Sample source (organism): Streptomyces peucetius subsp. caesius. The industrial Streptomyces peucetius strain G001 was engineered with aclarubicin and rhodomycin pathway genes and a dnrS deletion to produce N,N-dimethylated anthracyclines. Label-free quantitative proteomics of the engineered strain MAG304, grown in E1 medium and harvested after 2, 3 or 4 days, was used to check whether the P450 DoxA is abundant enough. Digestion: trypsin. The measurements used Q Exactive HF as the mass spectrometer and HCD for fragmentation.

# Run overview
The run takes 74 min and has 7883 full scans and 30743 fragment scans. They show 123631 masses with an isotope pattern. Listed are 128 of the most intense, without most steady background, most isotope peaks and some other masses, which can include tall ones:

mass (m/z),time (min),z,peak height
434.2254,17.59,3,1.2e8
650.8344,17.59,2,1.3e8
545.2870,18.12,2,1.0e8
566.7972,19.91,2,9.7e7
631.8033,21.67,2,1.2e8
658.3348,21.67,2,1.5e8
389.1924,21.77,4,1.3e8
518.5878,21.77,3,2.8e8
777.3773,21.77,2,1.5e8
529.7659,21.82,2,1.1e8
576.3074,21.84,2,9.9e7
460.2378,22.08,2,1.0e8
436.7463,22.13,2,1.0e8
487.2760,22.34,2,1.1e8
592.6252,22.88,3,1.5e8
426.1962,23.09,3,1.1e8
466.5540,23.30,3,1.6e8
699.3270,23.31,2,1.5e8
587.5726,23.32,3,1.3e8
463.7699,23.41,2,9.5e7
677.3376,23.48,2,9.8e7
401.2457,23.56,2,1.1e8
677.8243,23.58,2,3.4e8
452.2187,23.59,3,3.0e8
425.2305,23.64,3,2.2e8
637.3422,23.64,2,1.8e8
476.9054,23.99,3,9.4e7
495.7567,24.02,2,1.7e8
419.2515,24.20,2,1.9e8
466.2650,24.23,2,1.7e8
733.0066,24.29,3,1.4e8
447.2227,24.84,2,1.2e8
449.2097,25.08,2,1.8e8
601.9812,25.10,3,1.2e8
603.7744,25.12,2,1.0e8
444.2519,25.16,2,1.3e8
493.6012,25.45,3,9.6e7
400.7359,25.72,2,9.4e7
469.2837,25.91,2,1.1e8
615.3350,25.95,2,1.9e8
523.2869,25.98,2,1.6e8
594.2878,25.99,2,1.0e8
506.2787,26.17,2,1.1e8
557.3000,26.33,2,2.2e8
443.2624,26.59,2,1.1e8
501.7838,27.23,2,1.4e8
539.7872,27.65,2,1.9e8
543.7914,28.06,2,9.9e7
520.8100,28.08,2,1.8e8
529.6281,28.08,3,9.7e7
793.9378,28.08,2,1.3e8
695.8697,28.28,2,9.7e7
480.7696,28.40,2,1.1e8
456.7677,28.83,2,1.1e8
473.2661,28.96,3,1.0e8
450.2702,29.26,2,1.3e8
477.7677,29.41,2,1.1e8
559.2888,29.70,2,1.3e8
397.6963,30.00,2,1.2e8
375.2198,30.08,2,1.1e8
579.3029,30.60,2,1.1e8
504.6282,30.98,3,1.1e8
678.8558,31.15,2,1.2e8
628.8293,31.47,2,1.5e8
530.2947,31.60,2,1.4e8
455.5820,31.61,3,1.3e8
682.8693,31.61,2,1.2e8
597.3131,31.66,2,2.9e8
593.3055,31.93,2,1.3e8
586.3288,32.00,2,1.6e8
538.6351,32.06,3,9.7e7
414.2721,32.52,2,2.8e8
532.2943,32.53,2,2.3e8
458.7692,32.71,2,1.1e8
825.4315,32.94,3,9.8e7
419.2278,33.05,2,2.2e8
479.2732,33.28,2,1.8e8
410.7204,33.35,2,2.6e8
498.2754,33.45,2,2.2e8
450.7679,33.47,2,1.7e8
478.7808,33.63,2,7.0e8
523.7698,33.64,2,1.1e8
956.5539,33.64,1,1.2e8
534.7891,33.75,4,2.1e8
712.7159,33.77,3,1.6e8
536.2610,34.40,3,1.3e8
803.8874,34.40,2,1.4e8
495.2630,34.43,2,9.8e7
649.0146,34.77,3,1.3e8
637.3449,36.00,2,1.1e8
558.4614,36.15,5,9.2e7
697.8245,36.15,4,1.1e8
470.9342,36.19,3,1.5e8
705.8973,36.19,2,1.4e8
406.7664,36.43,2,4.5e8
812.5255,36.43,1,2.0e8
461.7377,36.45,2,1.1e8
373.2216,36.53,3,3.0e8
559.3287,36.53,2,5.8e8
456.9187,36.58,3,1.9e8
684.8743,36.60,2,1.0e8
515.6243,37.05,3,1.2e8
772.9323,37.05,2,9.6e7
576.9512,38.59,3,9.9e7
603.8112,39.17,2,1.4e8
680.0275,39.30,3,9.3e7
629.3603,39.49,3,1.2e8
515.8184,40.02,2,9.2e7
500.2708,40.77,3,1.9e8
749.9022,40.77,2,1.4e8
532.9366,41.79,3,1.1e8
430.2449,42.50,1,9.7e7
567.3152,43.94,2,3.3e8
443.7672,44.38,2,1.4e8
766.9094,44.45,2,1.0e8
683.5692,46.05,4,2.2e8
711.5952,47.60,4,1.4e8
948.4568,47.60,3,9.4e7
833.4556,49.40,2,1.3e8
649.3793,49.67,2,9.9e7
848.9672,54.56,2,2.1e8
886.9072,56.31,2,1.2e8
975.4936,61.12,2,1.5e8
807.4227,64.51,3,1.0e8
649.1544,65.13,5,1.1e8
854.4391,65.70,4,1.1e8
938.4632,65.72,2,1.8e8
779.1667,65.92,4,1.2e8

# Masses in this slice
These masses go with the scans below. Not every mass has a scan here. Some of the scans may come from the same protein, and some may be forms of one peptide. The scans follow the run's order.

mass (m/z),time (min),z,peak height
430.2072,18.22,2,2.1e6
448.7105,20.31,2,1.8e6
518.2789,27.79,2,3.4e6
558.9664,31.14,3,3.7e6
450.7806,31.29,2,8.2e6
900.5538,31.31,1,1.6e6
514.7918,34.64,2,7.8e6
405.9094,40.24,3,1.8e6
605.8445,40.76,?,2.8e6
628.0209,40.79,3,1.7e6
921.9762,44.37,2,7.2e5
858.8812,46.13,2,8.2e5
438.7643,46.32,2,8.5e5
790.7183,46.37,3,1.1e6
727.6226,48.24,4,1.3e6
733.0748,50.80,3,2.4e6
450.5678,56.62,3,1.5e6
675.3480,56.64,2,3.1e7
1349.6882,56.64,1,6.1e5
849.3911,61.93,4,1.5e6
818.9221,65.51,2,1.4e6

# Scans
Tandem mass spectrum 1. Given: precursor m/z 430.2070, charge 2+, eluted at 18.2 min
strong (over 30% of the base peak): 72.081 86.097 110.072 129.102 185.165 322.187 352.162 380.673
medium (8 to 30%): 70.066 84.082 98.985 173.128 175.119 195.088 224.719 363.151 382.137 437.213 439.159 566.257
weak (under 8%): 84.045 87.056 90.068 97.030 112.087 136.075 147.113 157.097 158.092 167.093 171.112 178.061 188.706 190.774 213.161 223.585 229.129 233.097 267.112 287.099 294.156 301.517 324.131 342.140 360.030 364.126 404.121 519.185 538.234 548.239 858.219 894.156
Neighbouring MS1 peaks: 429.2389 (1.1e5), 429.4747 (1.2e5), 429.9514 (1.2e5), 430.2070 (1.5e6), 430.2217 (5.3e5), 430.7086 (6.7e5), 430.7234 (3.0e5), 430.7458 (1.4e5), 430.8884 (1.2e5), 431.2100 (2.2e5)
Peaks accounted for:
y1 +R	175.119
y2 +F	322.187
y3 +D	437.213
y4 +E	566.257
y5 2+ +H	352.162
y6 2+ +G	380.673
b2 +VG	157.097
b3 +H	294.156
y1-NH3	158.092
y4-H2O	548.239
a2	129.102
int(GH-CO)	167.093
int(GH)	195.088
int(GHE)	324.131
int(HED-H2O)	364.126
int(HED)	382.137
int(GHED)	439.159
Imm-V	72.081
Imm-E-H2O	84.045
Imm-H	110.072
Imm-R-NH3	112.087
Likeliest peptide: VGHEDFR (secure, 99%)

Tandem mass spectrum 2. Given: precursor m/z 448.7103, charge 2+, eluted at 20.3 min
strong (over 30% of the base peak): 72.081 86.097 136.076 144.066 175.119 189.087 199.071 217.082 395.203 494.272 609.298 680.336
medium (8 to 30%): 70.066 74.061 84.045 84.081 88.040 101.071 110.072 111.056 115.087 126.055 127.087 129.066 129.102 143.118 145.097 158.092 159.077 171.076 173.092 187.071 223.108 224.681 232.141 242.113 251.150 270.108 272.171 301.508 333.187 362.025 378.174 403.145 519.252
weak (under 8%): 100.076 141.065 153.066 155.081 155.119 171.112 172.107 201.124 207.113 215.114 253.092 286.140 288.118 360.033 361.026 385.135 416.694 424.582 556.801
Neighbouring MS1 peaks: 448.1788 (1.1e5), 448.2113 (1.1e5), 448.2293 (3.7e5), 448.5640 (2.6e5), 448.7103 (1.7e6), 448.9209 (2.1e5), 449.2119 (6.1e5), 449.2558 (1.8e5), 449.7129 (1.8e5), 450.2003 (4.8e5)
Peaks accounted for:
y1 +R	175.119
y2 +G	232.141
y3 +Y	395.203
y4 +V	494.272
y5 +D	609.298
y6 +A	680.336
b2 +DT	217.082
b3 +A	288.118
b4 +D	403.145
y1-NH3	158.092
y2-NH3	215.114
y3-NH3	378.174
b2-H2O	199.071
b3-H2O	270.108
b4-H2O	385.135
a1	88.040
a2	189.087
int(TA-CO)	145.097
int(TA-H2O)	155.081
int(AD-CO)	159.077
int(TA)	173.092
int(AD)	187.071
int(ADV)	286.140
Imm-V	72.081
Imm-T	74.061
Imm-Y	136.076
Likeliest peptide: DTADVYGR (secure, 99%)
Protein: Aldo/keto reductase (OGH68_10775, A0ABY6I4U2)

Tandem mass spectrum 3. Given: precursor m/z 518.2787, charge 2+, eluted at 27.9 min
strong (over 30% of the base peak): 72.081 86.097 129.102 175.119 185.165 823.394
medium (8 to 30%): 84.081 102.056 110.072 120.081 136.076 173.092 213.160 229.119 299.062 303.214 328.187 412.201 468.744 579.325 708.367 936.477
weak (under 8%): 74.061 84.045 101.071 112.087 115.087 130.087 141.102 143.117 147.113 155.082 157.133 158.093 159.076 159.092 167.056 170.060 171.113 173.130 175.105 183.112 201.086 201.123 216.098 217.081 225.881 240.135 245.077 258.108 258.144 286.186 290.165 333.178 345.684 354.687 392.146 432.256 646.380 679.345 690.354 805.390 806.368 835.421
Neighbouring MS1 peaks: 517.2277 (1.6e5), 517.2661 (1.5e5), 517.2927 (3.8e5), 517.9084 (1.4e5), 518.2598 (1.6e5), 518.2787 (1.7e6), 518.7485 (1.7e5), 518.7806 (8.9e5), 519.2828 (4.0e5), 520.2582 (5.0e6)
Peaks accounted for:
y1 +R	175.119
y2 +K	303.214
y3 +E	432.256
y4 +F	579.325
y4 2+	290.165
y5 +E	708.367
y5 2+	354.687
y6 +D	823.394
y6 2+	412.201
y7 +L	936.477
y7 2+	468.744
b2 +VL	213.160
b3 +D	328.187
y1-NH3	158.093
y2-NH3	286.186
y5-H2O	690.354
y5-H2O 2+	345.684
y6-H2O	805.390
y6-NH3	806.368
a2	185.165
int(LD-CO)	201.123
int(DE-CO)	217.081
int(LD)	229.119
int(EK-H2O)	240.135
int(DE)	245.077
int(EK)	258.144
int(DEF)	392.146
Imm-V	72.081
Imm-E-H2O	84.045
Imm-K-NH3	84.081
Imm-L/I	86.097
Imm-E	102.056
Imm-R-NH3	112.087
Imm-F	120.081
Likeliest peptide: VLDEFEKR (secure, 99%)
Protein: ABC transporter substrate-binding protein (OGH68_13550, A0ABY6I6D0)

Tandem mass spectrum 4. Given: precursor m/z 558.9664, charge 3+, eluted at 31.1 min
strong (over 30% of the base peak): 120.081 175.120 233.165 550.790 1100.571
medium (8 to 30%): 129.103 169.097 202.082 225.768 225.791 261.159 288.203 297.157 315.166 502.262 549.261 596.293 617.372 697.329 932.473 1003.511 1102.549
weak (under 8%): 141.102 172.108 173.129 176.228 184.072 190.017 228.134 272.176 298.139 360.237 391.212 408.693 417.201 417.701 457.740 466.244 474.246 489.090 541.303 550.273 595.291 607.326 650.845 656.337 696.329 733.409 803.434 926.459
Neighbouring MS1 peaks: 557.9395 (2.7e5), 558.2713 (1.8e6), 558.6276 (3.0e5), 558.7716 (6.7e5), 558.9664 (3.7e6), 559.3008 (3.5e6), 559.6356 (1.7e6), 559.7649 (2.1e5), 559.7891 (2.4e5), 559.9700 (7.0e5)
Peaks accounted for:
y1 +R	175.120
y3 +GK	360.237
y5 +KE	617.372
y7 +AD	803.434
y8 +E	932.473
y9 +A	1003.511
y9 2+	502.262
y10 +P	1100.571
y10 2+	550.790
y11 2+ +L	607.326
y12 2+ +S	650.845
b2 +FL	261.159
y3-NH3 2+	172.108
y8-H2O 2+	457.740
b9-NH3	926.459
a2	233.165
int(PA-CO)	141.102
int(PA)	169.097
int(NS-H2O)	184.072
int(NS)	202.082
int(LN)	228.134
int(LNS-H2O)	297.157
int(PAE)	298.139
int(LNS)	315.166
Imm-F	120.081
Likeliest peptide: FLNSLPAEADKEGKR (secure, 99%)

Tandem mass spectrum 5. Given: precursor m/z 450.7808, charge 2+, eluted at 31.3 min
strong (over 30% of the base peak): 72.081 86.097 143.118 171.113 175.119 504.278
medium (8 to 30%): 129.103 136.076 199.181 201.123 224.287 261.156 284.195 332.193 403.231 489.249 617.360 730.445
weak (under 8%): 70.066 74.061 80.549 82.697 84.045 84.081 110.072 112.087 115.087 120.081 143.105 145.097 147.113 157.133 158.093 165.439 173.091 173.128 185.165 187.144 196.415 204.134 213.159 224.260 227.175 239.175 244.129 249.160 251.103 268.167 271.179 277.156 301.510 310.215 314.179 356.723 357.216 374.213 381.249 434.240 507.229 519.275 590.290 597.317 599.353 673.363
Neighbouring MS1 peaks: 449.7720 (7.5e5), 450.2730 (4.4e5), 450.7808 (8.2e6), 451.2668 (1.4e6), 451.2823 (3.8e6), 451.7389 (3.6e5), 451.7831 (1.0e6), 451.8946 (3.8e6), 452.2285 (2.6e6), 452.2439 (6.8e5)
Peaks accounted for:
y1 +K	147.113
y2 +G	204.134
y3 +G	261.156
y4 +A	332.193
y5 +A	403.231
y6 +T	504.278
y7 +L	617.360
y8 +L	730.445
b2 +AV	171.113
b3 +L	284.195
y1-H2O	129.103
y3-NH3	244.129
y7-H2O	599.353
y8-H2O 2+	356.723
y8-NH3 2+	357.216
a2	143.118
int(TA-CO)	145.097
int(TA)	173.091
int(VL-CO)	185.165
int(LL-CO)	199.181
int(VL)	213.159
int(LL)	227.175
Imm-V	72.081
Imm-T	74.061
Imm-K-NH3	84.081
Imm-L/I	86.097
Likeliest peptide: AVLLTAAGGK (secure, 99%)
Protein: Enoyl-CoA hydratase-related protein (OGH68_24020, A0ABY6IB46)

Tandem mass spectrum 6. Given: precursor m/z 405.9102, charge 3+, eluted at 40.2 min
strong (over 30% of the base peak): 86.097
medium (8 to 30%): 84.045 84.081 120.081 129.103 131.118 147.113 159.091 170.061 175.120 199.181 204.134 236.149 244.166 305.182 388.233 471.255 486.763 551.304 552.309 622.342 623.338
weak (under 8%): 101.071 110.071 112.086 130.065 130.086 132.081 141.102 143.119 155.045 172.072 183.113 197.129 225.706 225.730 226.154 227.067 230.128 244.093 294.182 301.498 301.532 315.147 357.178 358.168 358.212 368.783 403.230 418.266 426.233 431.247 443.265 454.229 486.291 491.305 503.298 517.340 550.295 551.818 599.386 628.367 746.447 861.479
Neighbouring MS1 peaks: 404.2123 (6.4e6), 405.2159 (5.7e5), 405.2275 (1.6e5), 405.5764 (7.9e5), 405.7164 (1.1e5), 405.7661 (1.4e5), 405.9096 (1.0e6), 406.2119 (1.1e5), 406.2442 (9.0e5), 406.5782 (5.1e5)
Peaks accounted for:
y1 +K	147.113
y2 +P	244.166
y3 +N	358.212
y5 +LK	599.386
y6 +F	746.447
y7 +D	861.479
y7 2+	431.247
y9 2+ +LQ	551.818
y1-H2O	129.103
y1-NH3	130.086
y2-H2O	226.154
y8-NH3 2+	486.763
a2	199.181
int(LQD)	357.178
int(FLKN)	503.298
Imm-Q-NH3	84.045
Imm-K-NH3	84.081
Imm-L/I	86.097
Imm-Q	101.071
Imm-F	120.081
Likeliest peptide: ILQDFLKNPK (secure, 99%)
Protein: ABC transporter substrate-binding protein (OGH68_13550, A0ABY6I6D0)

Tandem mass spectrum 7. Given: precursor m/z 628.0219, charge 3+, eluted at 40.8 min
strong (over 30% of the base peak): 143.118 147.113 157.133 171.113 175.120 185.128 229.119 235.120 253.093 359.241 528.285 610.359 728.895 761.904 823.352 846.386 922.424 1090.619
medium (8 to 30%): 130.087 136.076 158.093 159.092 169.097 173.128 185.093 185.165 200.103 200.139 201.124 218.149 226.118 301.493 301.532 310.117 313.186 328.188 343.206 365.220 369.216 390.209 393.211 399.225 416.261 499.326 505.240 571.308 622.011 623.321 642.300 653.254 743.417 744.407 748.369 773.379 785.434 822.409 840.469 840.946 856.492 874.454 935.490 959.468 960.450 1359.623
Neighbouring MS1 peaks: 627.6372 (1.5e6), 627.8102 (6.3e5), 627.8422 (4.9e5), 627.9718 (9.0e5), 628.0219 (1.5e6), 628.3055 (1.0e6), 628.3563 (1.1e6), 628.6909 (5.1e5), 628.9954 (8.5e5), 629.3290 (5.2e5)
Peaks accounted for:
y1 +R	175.120
y6	743.417
y7 +L	856.492
y9 +PH	1090.619
y13 2+	728.895
y14 2+ +L	785.434
b2 +IA	185.128
b3 +Q	313.186
y1-NH3	158.093
y15-H2O 2+	840.469
y15-NH3 2+	840.946
a2	157.133
prec-H2O 3+	622.011
Likeliest peptide: IAQLAASHPHLVC[Carbamidomethyl]VPIR (probable, 90%)
Probably mixed in: AVVDHGDEVIGFHDGWK, charge 3, m/z 627.64; its peaks: y1 147.113, b2 171.113, y3 390.209, y4 505.240, y5 642.300, b8 823.352, y7 846.386, b9 922.424, y8 959.468, y12 1359.623

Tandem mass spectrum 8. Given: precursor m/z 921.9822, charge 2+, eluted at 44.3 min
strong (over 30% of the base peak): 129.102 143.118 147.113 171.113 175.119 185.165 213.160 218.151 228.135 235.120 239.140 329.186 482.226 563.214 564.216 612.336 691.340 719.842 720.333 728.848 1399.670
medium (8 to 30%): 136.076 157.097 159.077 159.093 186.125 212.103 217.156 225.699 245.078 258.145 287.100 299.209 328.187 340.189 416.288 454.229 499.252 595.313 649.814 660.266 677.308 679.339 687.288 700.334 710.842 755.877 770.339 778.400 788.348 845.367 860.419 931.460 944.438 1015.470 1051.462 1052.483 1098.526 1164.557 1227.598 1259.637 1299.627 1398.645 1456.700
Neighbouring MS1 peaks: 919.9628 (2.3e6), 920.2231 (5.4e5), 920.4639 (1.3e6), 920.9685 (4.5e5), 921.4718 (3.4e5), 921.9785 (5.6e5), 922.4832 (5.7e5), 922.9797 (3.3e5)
Peaks accounted for:
y2 +VV	217.156
b2 +VL	213.160
b3 +D	328.187
b5 +GN	499.252
b6 +L	612.336
b12	1227.598
b13 2+ +A	649.814
b14 +T	1399.670
b14 2+	700.334
b15 +G	1456.700
b15 2+	728.848
b5-NH3	482.226
b6-NH3	595.313
b14-H2O 2+	691.340
b15-H2O 2+	719.842
b15-NH3 2+	720.333
a2	185.165
int(GVA)	228.135
int(TGV)	258.145
int(DGN)	287.100
int(LGK)	299.209
Likeliest peptide: VLDGNLGKEGDEATGVAVV (secure, 99%)

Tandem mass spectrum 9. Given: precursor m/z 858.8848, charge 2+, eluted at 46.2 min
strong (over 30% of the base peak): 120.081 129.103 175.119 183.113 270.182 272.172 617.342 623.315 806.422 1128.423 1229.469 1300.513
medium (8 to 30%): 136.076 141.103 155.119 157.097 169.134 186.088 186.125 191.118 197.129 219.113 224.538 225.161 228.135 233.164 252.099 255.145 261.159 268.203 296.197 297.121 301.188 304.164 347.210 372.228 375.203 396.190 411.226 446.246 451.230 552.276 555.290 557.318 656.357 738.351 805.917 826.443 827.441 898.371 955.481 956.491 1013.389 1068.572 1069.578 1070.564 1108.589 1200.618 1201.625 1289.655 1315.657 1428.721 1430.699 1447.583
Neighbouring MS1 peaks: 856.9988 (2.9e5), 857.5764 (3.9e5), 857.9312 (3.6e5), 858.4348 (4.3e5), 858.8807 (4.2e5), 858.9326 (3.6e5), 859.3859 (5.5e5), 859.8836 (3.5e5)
Peaks accounted for:
y1 +R	175.119
y2 +E	304.164
y3 +F	451.230
y4 +T	552.276
y5 +A	623.315
y6 +D	738.351
y7 +C[Carbamidomethyl]	898.371
y8 +D	1013.389
y9 +D	1128.423
y10 +T	1229.469
y11 +A	1300.513
y12 +F	1447.583
b2 +GV	157.097
b3 +I	270.182
a2	129.103
Imm-F	120.081
Likeliest peptide: GVIFATDDC[Carbamidomethyl]DATFER (secure, 99%)

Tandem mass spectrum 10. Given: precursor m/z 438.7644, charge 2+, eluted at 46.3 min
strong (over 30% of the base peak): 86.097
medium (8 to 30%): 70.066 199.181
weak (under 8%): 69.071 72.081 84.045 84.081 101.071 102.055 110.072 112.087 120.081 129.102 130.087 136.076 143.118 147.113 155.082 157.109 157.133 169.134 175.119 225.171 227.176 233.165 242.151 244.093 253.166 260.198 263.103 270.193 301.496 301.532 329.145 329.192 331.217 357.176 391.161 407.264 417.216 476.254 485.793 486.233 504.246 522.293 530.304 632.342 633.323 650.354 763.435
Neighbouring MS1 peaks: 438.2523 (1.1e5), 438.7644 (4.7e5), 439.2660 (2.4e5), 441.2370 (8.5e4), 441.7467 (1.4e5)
Compared with scan 6, this peptide measures about 339.19 Da lighter. The peaks in common include scan 6's y1. Moved by the same mass: that scan's y5 to 260.198 (y2 here), y7 to 522.293 (y4 here).
Peaks accounted for:
y1 +K	147.113
y2 +L	260.198
y3 +F	407.264
y4 +D	522.293
y5 +Q	650.354
y6 +L	763.435
b2 +IL	227.176
y1-H2O	129.102
y1-NH3	130.087
y5-H2O	632.342
y5-NH3	633.323
a2	199.181
int(LQ)	242.151
int(QD)	244.093
int(DF)	263.103
int(LQD)	357.176
int(QDF)	391.161
int(LQDF)	504.246
Imm-Q-NH3	84.045
Imm-K-NH3	84.081
Imm-L/I	86.097
Imm-Q	101.071
Imm-F	120.081
Likeliest peptide: ILQDFLK (secure, 99%)
Protein: ABC transporter substrate-binding protein (OGH68_13550, A0ABY6I6D0)

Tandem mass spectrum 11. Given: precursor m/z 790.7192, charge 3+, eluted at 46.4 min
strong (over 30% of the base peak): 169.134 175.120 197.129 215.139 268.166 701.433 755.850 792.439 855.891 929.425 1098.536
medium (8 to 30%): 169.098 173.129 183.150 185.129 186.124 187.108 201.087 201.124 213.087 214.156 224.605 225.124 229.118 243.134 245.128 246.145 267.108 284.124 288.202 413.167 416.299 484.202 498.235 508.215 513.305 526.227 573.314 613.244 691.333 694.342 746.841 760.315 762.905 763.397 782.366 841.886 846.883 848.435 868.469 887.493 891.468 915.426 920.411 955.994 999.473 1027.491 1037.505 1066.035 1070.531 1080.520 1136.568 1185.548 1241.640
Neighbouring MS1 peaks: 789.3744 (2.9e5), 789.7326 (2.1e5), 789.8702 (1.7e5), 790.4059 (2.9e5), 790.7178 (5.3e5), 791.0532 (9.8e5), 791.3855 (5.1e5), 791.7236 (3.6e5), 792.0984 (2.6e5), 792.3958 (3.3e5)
Peaks accounted for:
y2 +IN	246.145
y5 +PVA	513.305
b2 +EA	201.087
b5 +TSH	526.227
b10	999.473
b11 +V	1098.536
b14 2+ +PDA	691.333
b15 2+ +E	755.850
b17 2+ +AE	855.891
b18 2+ +F	929.425
b20 2+ +PV	1027.491
y2-NH3	229.118
b3-H2O	284.124
b5-H2O	508.215
b11-H2O	1080.520
b15-H2O 2+	746.841
b16-H2O 2+	782.366
b17-H2O 2+	846.883
b18-H2O 2+	920.411
a5	498.235
int(PVA)	268.166
int(PDAE)	413.167
int(PDAEA)	484.202
int(PAPAHV)	573.314
int(PDAEAE)	613.244
Likeliest peptide: EATSHPAPAHVPDAEAEFPVAIN (probable, 90%)

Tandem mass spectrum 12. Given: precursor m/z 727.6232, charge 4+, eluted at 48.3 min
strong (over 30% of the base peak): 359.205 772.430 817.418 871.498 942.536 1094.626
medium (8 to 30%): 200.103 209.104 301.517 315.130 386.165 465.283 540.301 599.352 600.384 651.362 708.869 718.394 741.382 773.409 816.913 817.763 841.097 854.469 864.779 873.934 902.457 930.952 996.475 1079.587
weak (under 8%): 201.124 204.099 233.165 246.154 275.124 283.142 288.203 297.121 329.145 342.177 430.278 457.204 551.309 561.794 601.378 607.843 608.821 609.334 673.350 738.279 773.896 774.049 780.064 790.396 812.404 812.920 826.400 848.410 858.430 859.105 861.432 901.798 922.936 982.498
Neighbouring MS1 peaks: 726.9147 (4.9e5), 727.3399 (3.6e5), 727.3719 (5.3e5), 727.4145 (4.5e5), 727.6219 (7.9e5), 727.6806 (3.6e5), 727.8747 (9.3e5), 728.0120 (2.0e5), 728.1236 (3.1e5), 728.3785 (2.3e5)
Peaks accounted for: none
Likeliest peptide: unknown

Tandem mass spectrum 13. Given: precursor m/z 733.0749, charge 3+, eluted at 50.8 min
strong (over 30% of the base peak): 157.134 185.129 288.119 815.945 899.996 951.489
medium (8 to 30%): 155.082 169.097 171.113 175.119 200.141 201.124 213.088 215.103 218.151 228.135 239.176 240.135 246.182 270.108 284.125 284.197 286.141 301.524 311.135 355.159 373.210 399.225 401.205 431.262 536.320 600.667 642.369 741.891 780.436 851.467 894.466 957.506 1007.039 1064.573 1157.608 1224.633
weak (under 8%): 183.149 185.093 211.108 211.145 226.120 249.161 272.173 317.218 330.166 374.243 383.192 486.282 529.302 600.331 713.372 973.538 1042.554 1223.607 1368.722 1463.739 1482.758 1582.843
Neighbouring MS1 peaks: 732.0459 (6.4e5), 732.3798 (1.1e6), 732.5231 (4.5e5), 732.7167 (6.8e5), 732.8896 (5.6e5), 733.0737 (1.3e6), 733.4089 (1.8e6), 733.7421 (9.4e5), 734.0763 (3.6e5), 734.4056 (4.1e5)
Peaks accounted for:
y2 +AK	218.151
y3 +V	317.218
y4 +G	374.243
y5 +G	431.262
y11	973.538
y13 +PS	1157.608
y16 2+ +FVR	780.436
y17 2+ +A	815.945
y18 2+ +A	851.467
y19 2+ +P	899.996
y20 2+ +D	957.506
y21 2+ +V	1007.039
y22 2+ +A	1042.554
b2 +LA	185.129
b3 +V	284.197
b4 +D	399.225
y2-H2O	200.141
y2-NH3	201.124
a2	157.134
int(PA)	169.097
int(AV)	171.113
int(PS)	185.093
int(DP)	213.088
int(VD)	215.103
int(LGG)	228.135
int(PAA)	240.135
int(DPA)	284.125
int(AVD)	286.141
int(DPAA)	355.159
int(AVDP)	383.192
int(PAAFVR)	642.369
Likeliest peptide: LAVDPAAFVRPSPSSGTLGGVAK (secure, 99%)
Probably mixed in: ATDLLGGSVDYVVR, charge 2, m/z 732.89; its peaks: y1 175.119, b3 288.119, b4 401.205, y4 536.320, y8 894.466, y9 951.489, y10 1064.573

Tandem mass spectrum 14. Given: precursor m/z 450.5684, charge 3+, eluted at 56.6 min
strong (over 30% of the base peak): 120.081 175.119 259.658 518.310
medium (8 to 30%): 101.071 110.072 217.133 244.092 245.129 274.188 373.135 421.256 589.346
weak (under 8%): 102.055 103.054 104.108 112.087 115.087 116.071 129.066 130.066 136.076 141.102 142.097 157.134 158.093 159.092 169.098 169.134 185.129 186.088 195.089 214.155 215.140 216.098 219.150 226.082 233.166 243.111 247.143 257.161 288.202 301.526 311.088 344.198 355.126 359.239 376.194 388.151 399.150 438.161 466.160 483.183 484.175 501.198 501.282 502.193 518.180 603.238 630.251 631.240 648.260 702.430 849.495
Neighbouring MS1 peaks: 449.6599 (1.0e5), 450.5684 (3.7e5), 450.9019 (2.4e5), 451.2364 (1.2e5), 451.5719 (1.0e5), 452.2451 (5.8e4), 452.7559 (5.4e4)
Peaks accounted for:
y1 +R	175.119
y2 +V	274.188
y3 +F	421.256
y4 +P	518.310
y4 2+	259.658
y5 +A	589.346
y6 +L	702.430
y7 +F	849.495
b2 +GA	129.066
b3 +N	243.111
b5 +EE	501.198
b6 +F	648.260
y1-NH3	158.093
y2-NH3	257.161
y4-NH3	501.282
b3-NH3	226.082
b4-NH3	355.126
b5-H2O	483.183
b6-H2O	630.251
b6-NH3	631.240
a2	101.071
int(AP-CO)	141.102
int(LA-CO)	157.134
int(AP)	169.098
int(LA)	185.129
int(AN)	186.088
int(NE-CO)	216.098
int(PF-CO)	217.133
int(FV-CO)	219.150
int(NE)	244.092
int(PF)	245.129
int(FV)	247.143
int(PFV)	344.198
int(NEE)	373.135
Imm-E	102.055
Imm-R-NH3	112.087
Imm-F	120.081
Likeliest peptide: GANEEFLAPFVR (secure, 99%)
Protein: Aldo/keto reductase (OGH68_10775, A0ABY6I4U2)

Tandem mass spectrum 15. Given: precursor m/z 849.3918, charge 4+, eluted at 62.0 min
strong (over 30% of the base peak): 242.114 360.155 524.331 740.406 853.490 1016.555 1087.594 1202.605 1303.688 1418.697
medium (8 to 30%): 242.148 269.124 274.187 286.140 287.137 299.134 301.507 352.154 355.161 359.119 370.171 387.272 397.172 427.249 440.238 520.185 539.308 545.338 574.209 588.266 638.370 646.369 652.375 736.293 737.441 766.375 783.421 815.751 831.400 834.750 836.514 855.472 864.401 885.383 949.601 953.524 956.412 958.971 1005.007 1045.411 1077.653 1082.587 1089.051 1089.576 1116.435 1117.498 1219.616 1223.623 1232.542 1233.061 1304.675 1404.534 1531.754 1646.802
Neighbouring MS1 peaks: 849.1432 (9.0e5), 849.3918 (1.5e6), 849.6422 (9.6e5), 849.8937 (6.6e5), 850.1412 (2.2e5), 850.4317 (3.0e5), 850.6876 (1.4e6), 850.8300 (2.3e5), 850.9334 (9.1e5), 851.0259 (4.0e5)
Peaks accounted for:
y2 +VR	274.187
y3 +L	387.272
y4 +H	524.331
y6 +SE	740.406
y7 +L	853.490
y7 2+	427.249
y8 +Y	1016.555
y9 +A	1087.594
y10 +D	1202.605
y12 +DT	1418.697
y14 +DL	1646.802
b3-H2O	242.114
b4-H2O	299.134
b5-H2O	370.171
int(SAGA)	287.137
int(ADGD)	359.119
int(PFD)	360.155
int(C[Carbamidomethyl]PFD)	520.185
int(HFEC[Carbamidomethyl])	574.209
int(PFDLD)	588.266
Likeliest peptide: TSAGAADGDAIHFEC[Carbamidomethyl]PFDLDTDAYLSEHLVR with an M+1 precursor (probable, 90%)

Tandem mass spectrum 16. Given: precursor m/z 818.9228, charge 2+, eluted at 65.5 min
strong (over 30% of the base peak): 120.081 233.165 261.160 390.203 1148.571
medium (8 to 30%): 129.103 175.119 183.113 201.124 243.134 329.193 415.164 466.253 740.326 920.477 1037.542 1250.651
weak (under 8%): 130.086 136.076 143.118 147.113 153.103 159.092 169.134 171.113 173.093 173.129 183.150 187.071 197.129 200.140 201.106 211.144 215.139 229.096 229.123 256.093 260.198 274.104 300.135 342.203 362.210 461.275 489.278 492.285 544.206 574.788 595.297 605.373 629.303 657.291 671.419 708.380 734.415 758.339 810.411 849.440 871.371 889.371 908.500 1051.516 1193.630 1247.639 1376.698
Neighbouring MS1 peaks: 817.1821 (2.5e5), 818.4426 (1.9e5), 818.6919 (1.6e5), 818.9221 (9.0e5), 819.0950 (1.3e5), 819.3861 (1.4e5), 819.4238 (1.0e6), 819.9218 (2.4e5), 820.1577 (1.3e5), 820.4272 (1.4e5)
Peaks accounted for:
y1 +K	147.113
y2 +L	260.198
y4 +TM	492.285
y5 +L	605.373
y6 +E	734.415
y7 +D	849.440
y8 +A	920.477
y9 +M	1051.516
y10 +P	1148.571
y10 2+	574.788
y11 +V	1247.639
b2 +FL	261.160
b3 +E	390.203
y1-H2O	129.103
y1-NH3	130.086
a2	233.165
a3	362.210
prec-NH3 2+	810.411
int(VP-CO)	169.134
int(AD)	187.071
int(VP)	197.129
int(LT)	215.139
int(LE)	243.134
int(PMA)	300.135
int(LEV)	342.203
int(PMAD)	415.164
int(PMADE)	544.206
int(PMADEL)	657.291
Imm-F	120.081
Likeliest peptide: FLEVPMADELTMLK (secure, 99%)

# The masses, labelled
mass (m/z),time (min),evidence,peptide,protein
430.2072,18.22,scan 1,VGHEDFR,-
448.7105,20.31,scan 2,DTADVYGR,Aldo/keto reductase (A0ABY6I4U2)
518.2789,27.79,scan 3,VLDEFEKR,ABC transporter substrate-binding protein (A0ABY6I6D0)
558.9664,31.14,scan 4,FLNSLPAEADKEGKR,-
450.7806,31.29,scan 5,AVLLTAAGGK,Enoyl-CoA hydratase-related protein (A0ABY6IB46)
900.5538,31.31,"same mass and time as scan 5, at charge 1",AVLLTAAGGK,Enoyl-CoA hydratase-related protein (A0ABY6IB46)
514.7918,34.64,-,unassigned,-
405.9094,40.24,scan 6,ILQDFLKNPK,ABC transporter substrate-binding protein (A0ABY6I6D0)
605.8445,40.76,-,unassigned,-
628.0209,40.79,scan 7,IAQLAASHPHLVC[Carbamidomethyl]VPIR,-
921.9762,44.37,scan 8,VLDGNLGKEGDEATGVAVV,-
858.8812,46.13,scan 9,GVIFATDDC[Carbamidomethyl]DATFER,-
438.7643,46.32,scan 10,ILQDFLK,ABC transporter substrate-binding protein (A0ABY6I6D0)
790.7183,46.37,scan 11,EATSHPAPAHVPDAEAEFPVAIN,-
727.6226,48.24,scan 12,unassigned,-
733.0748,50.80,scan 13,LAVDPAAFVRPSPSSGTLGGVAK,-
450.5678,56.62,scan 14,GANEEFLAPFVR,Aldo/keto reductase (A0ABY6I4U2)
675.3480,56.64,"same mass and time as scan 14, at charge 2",GANEEFLAPFVR,Aldo/keto reductase (A0ABY6I4U2)
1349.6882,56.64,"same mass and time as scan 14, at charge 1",GANEEFLAPFVR,Aldo/keto reductase (A0ABY6I4U2)
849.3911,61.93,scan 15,TSAGAADGDAIHFEC[Carbamidomethyl]PFDLDTDAYLSEHLVR with an M+1 precursor,-
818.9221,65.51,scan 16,FLEVPMADELTMLK,-

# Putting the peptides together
- Scans 2 and 14: 2 peptides of Aldo/keto reductase (OGH68_10775, A0ABY6I4U2). These scans cover residues 56-75 of its 337 residues.
- Scans 3, 6 and 10: 3 peptides of ABC transporter substrate-binding protein (OGH68_13550, A0ABY6I6D0). These scans cover residues 75-82 and 425-434 of its 453 residues.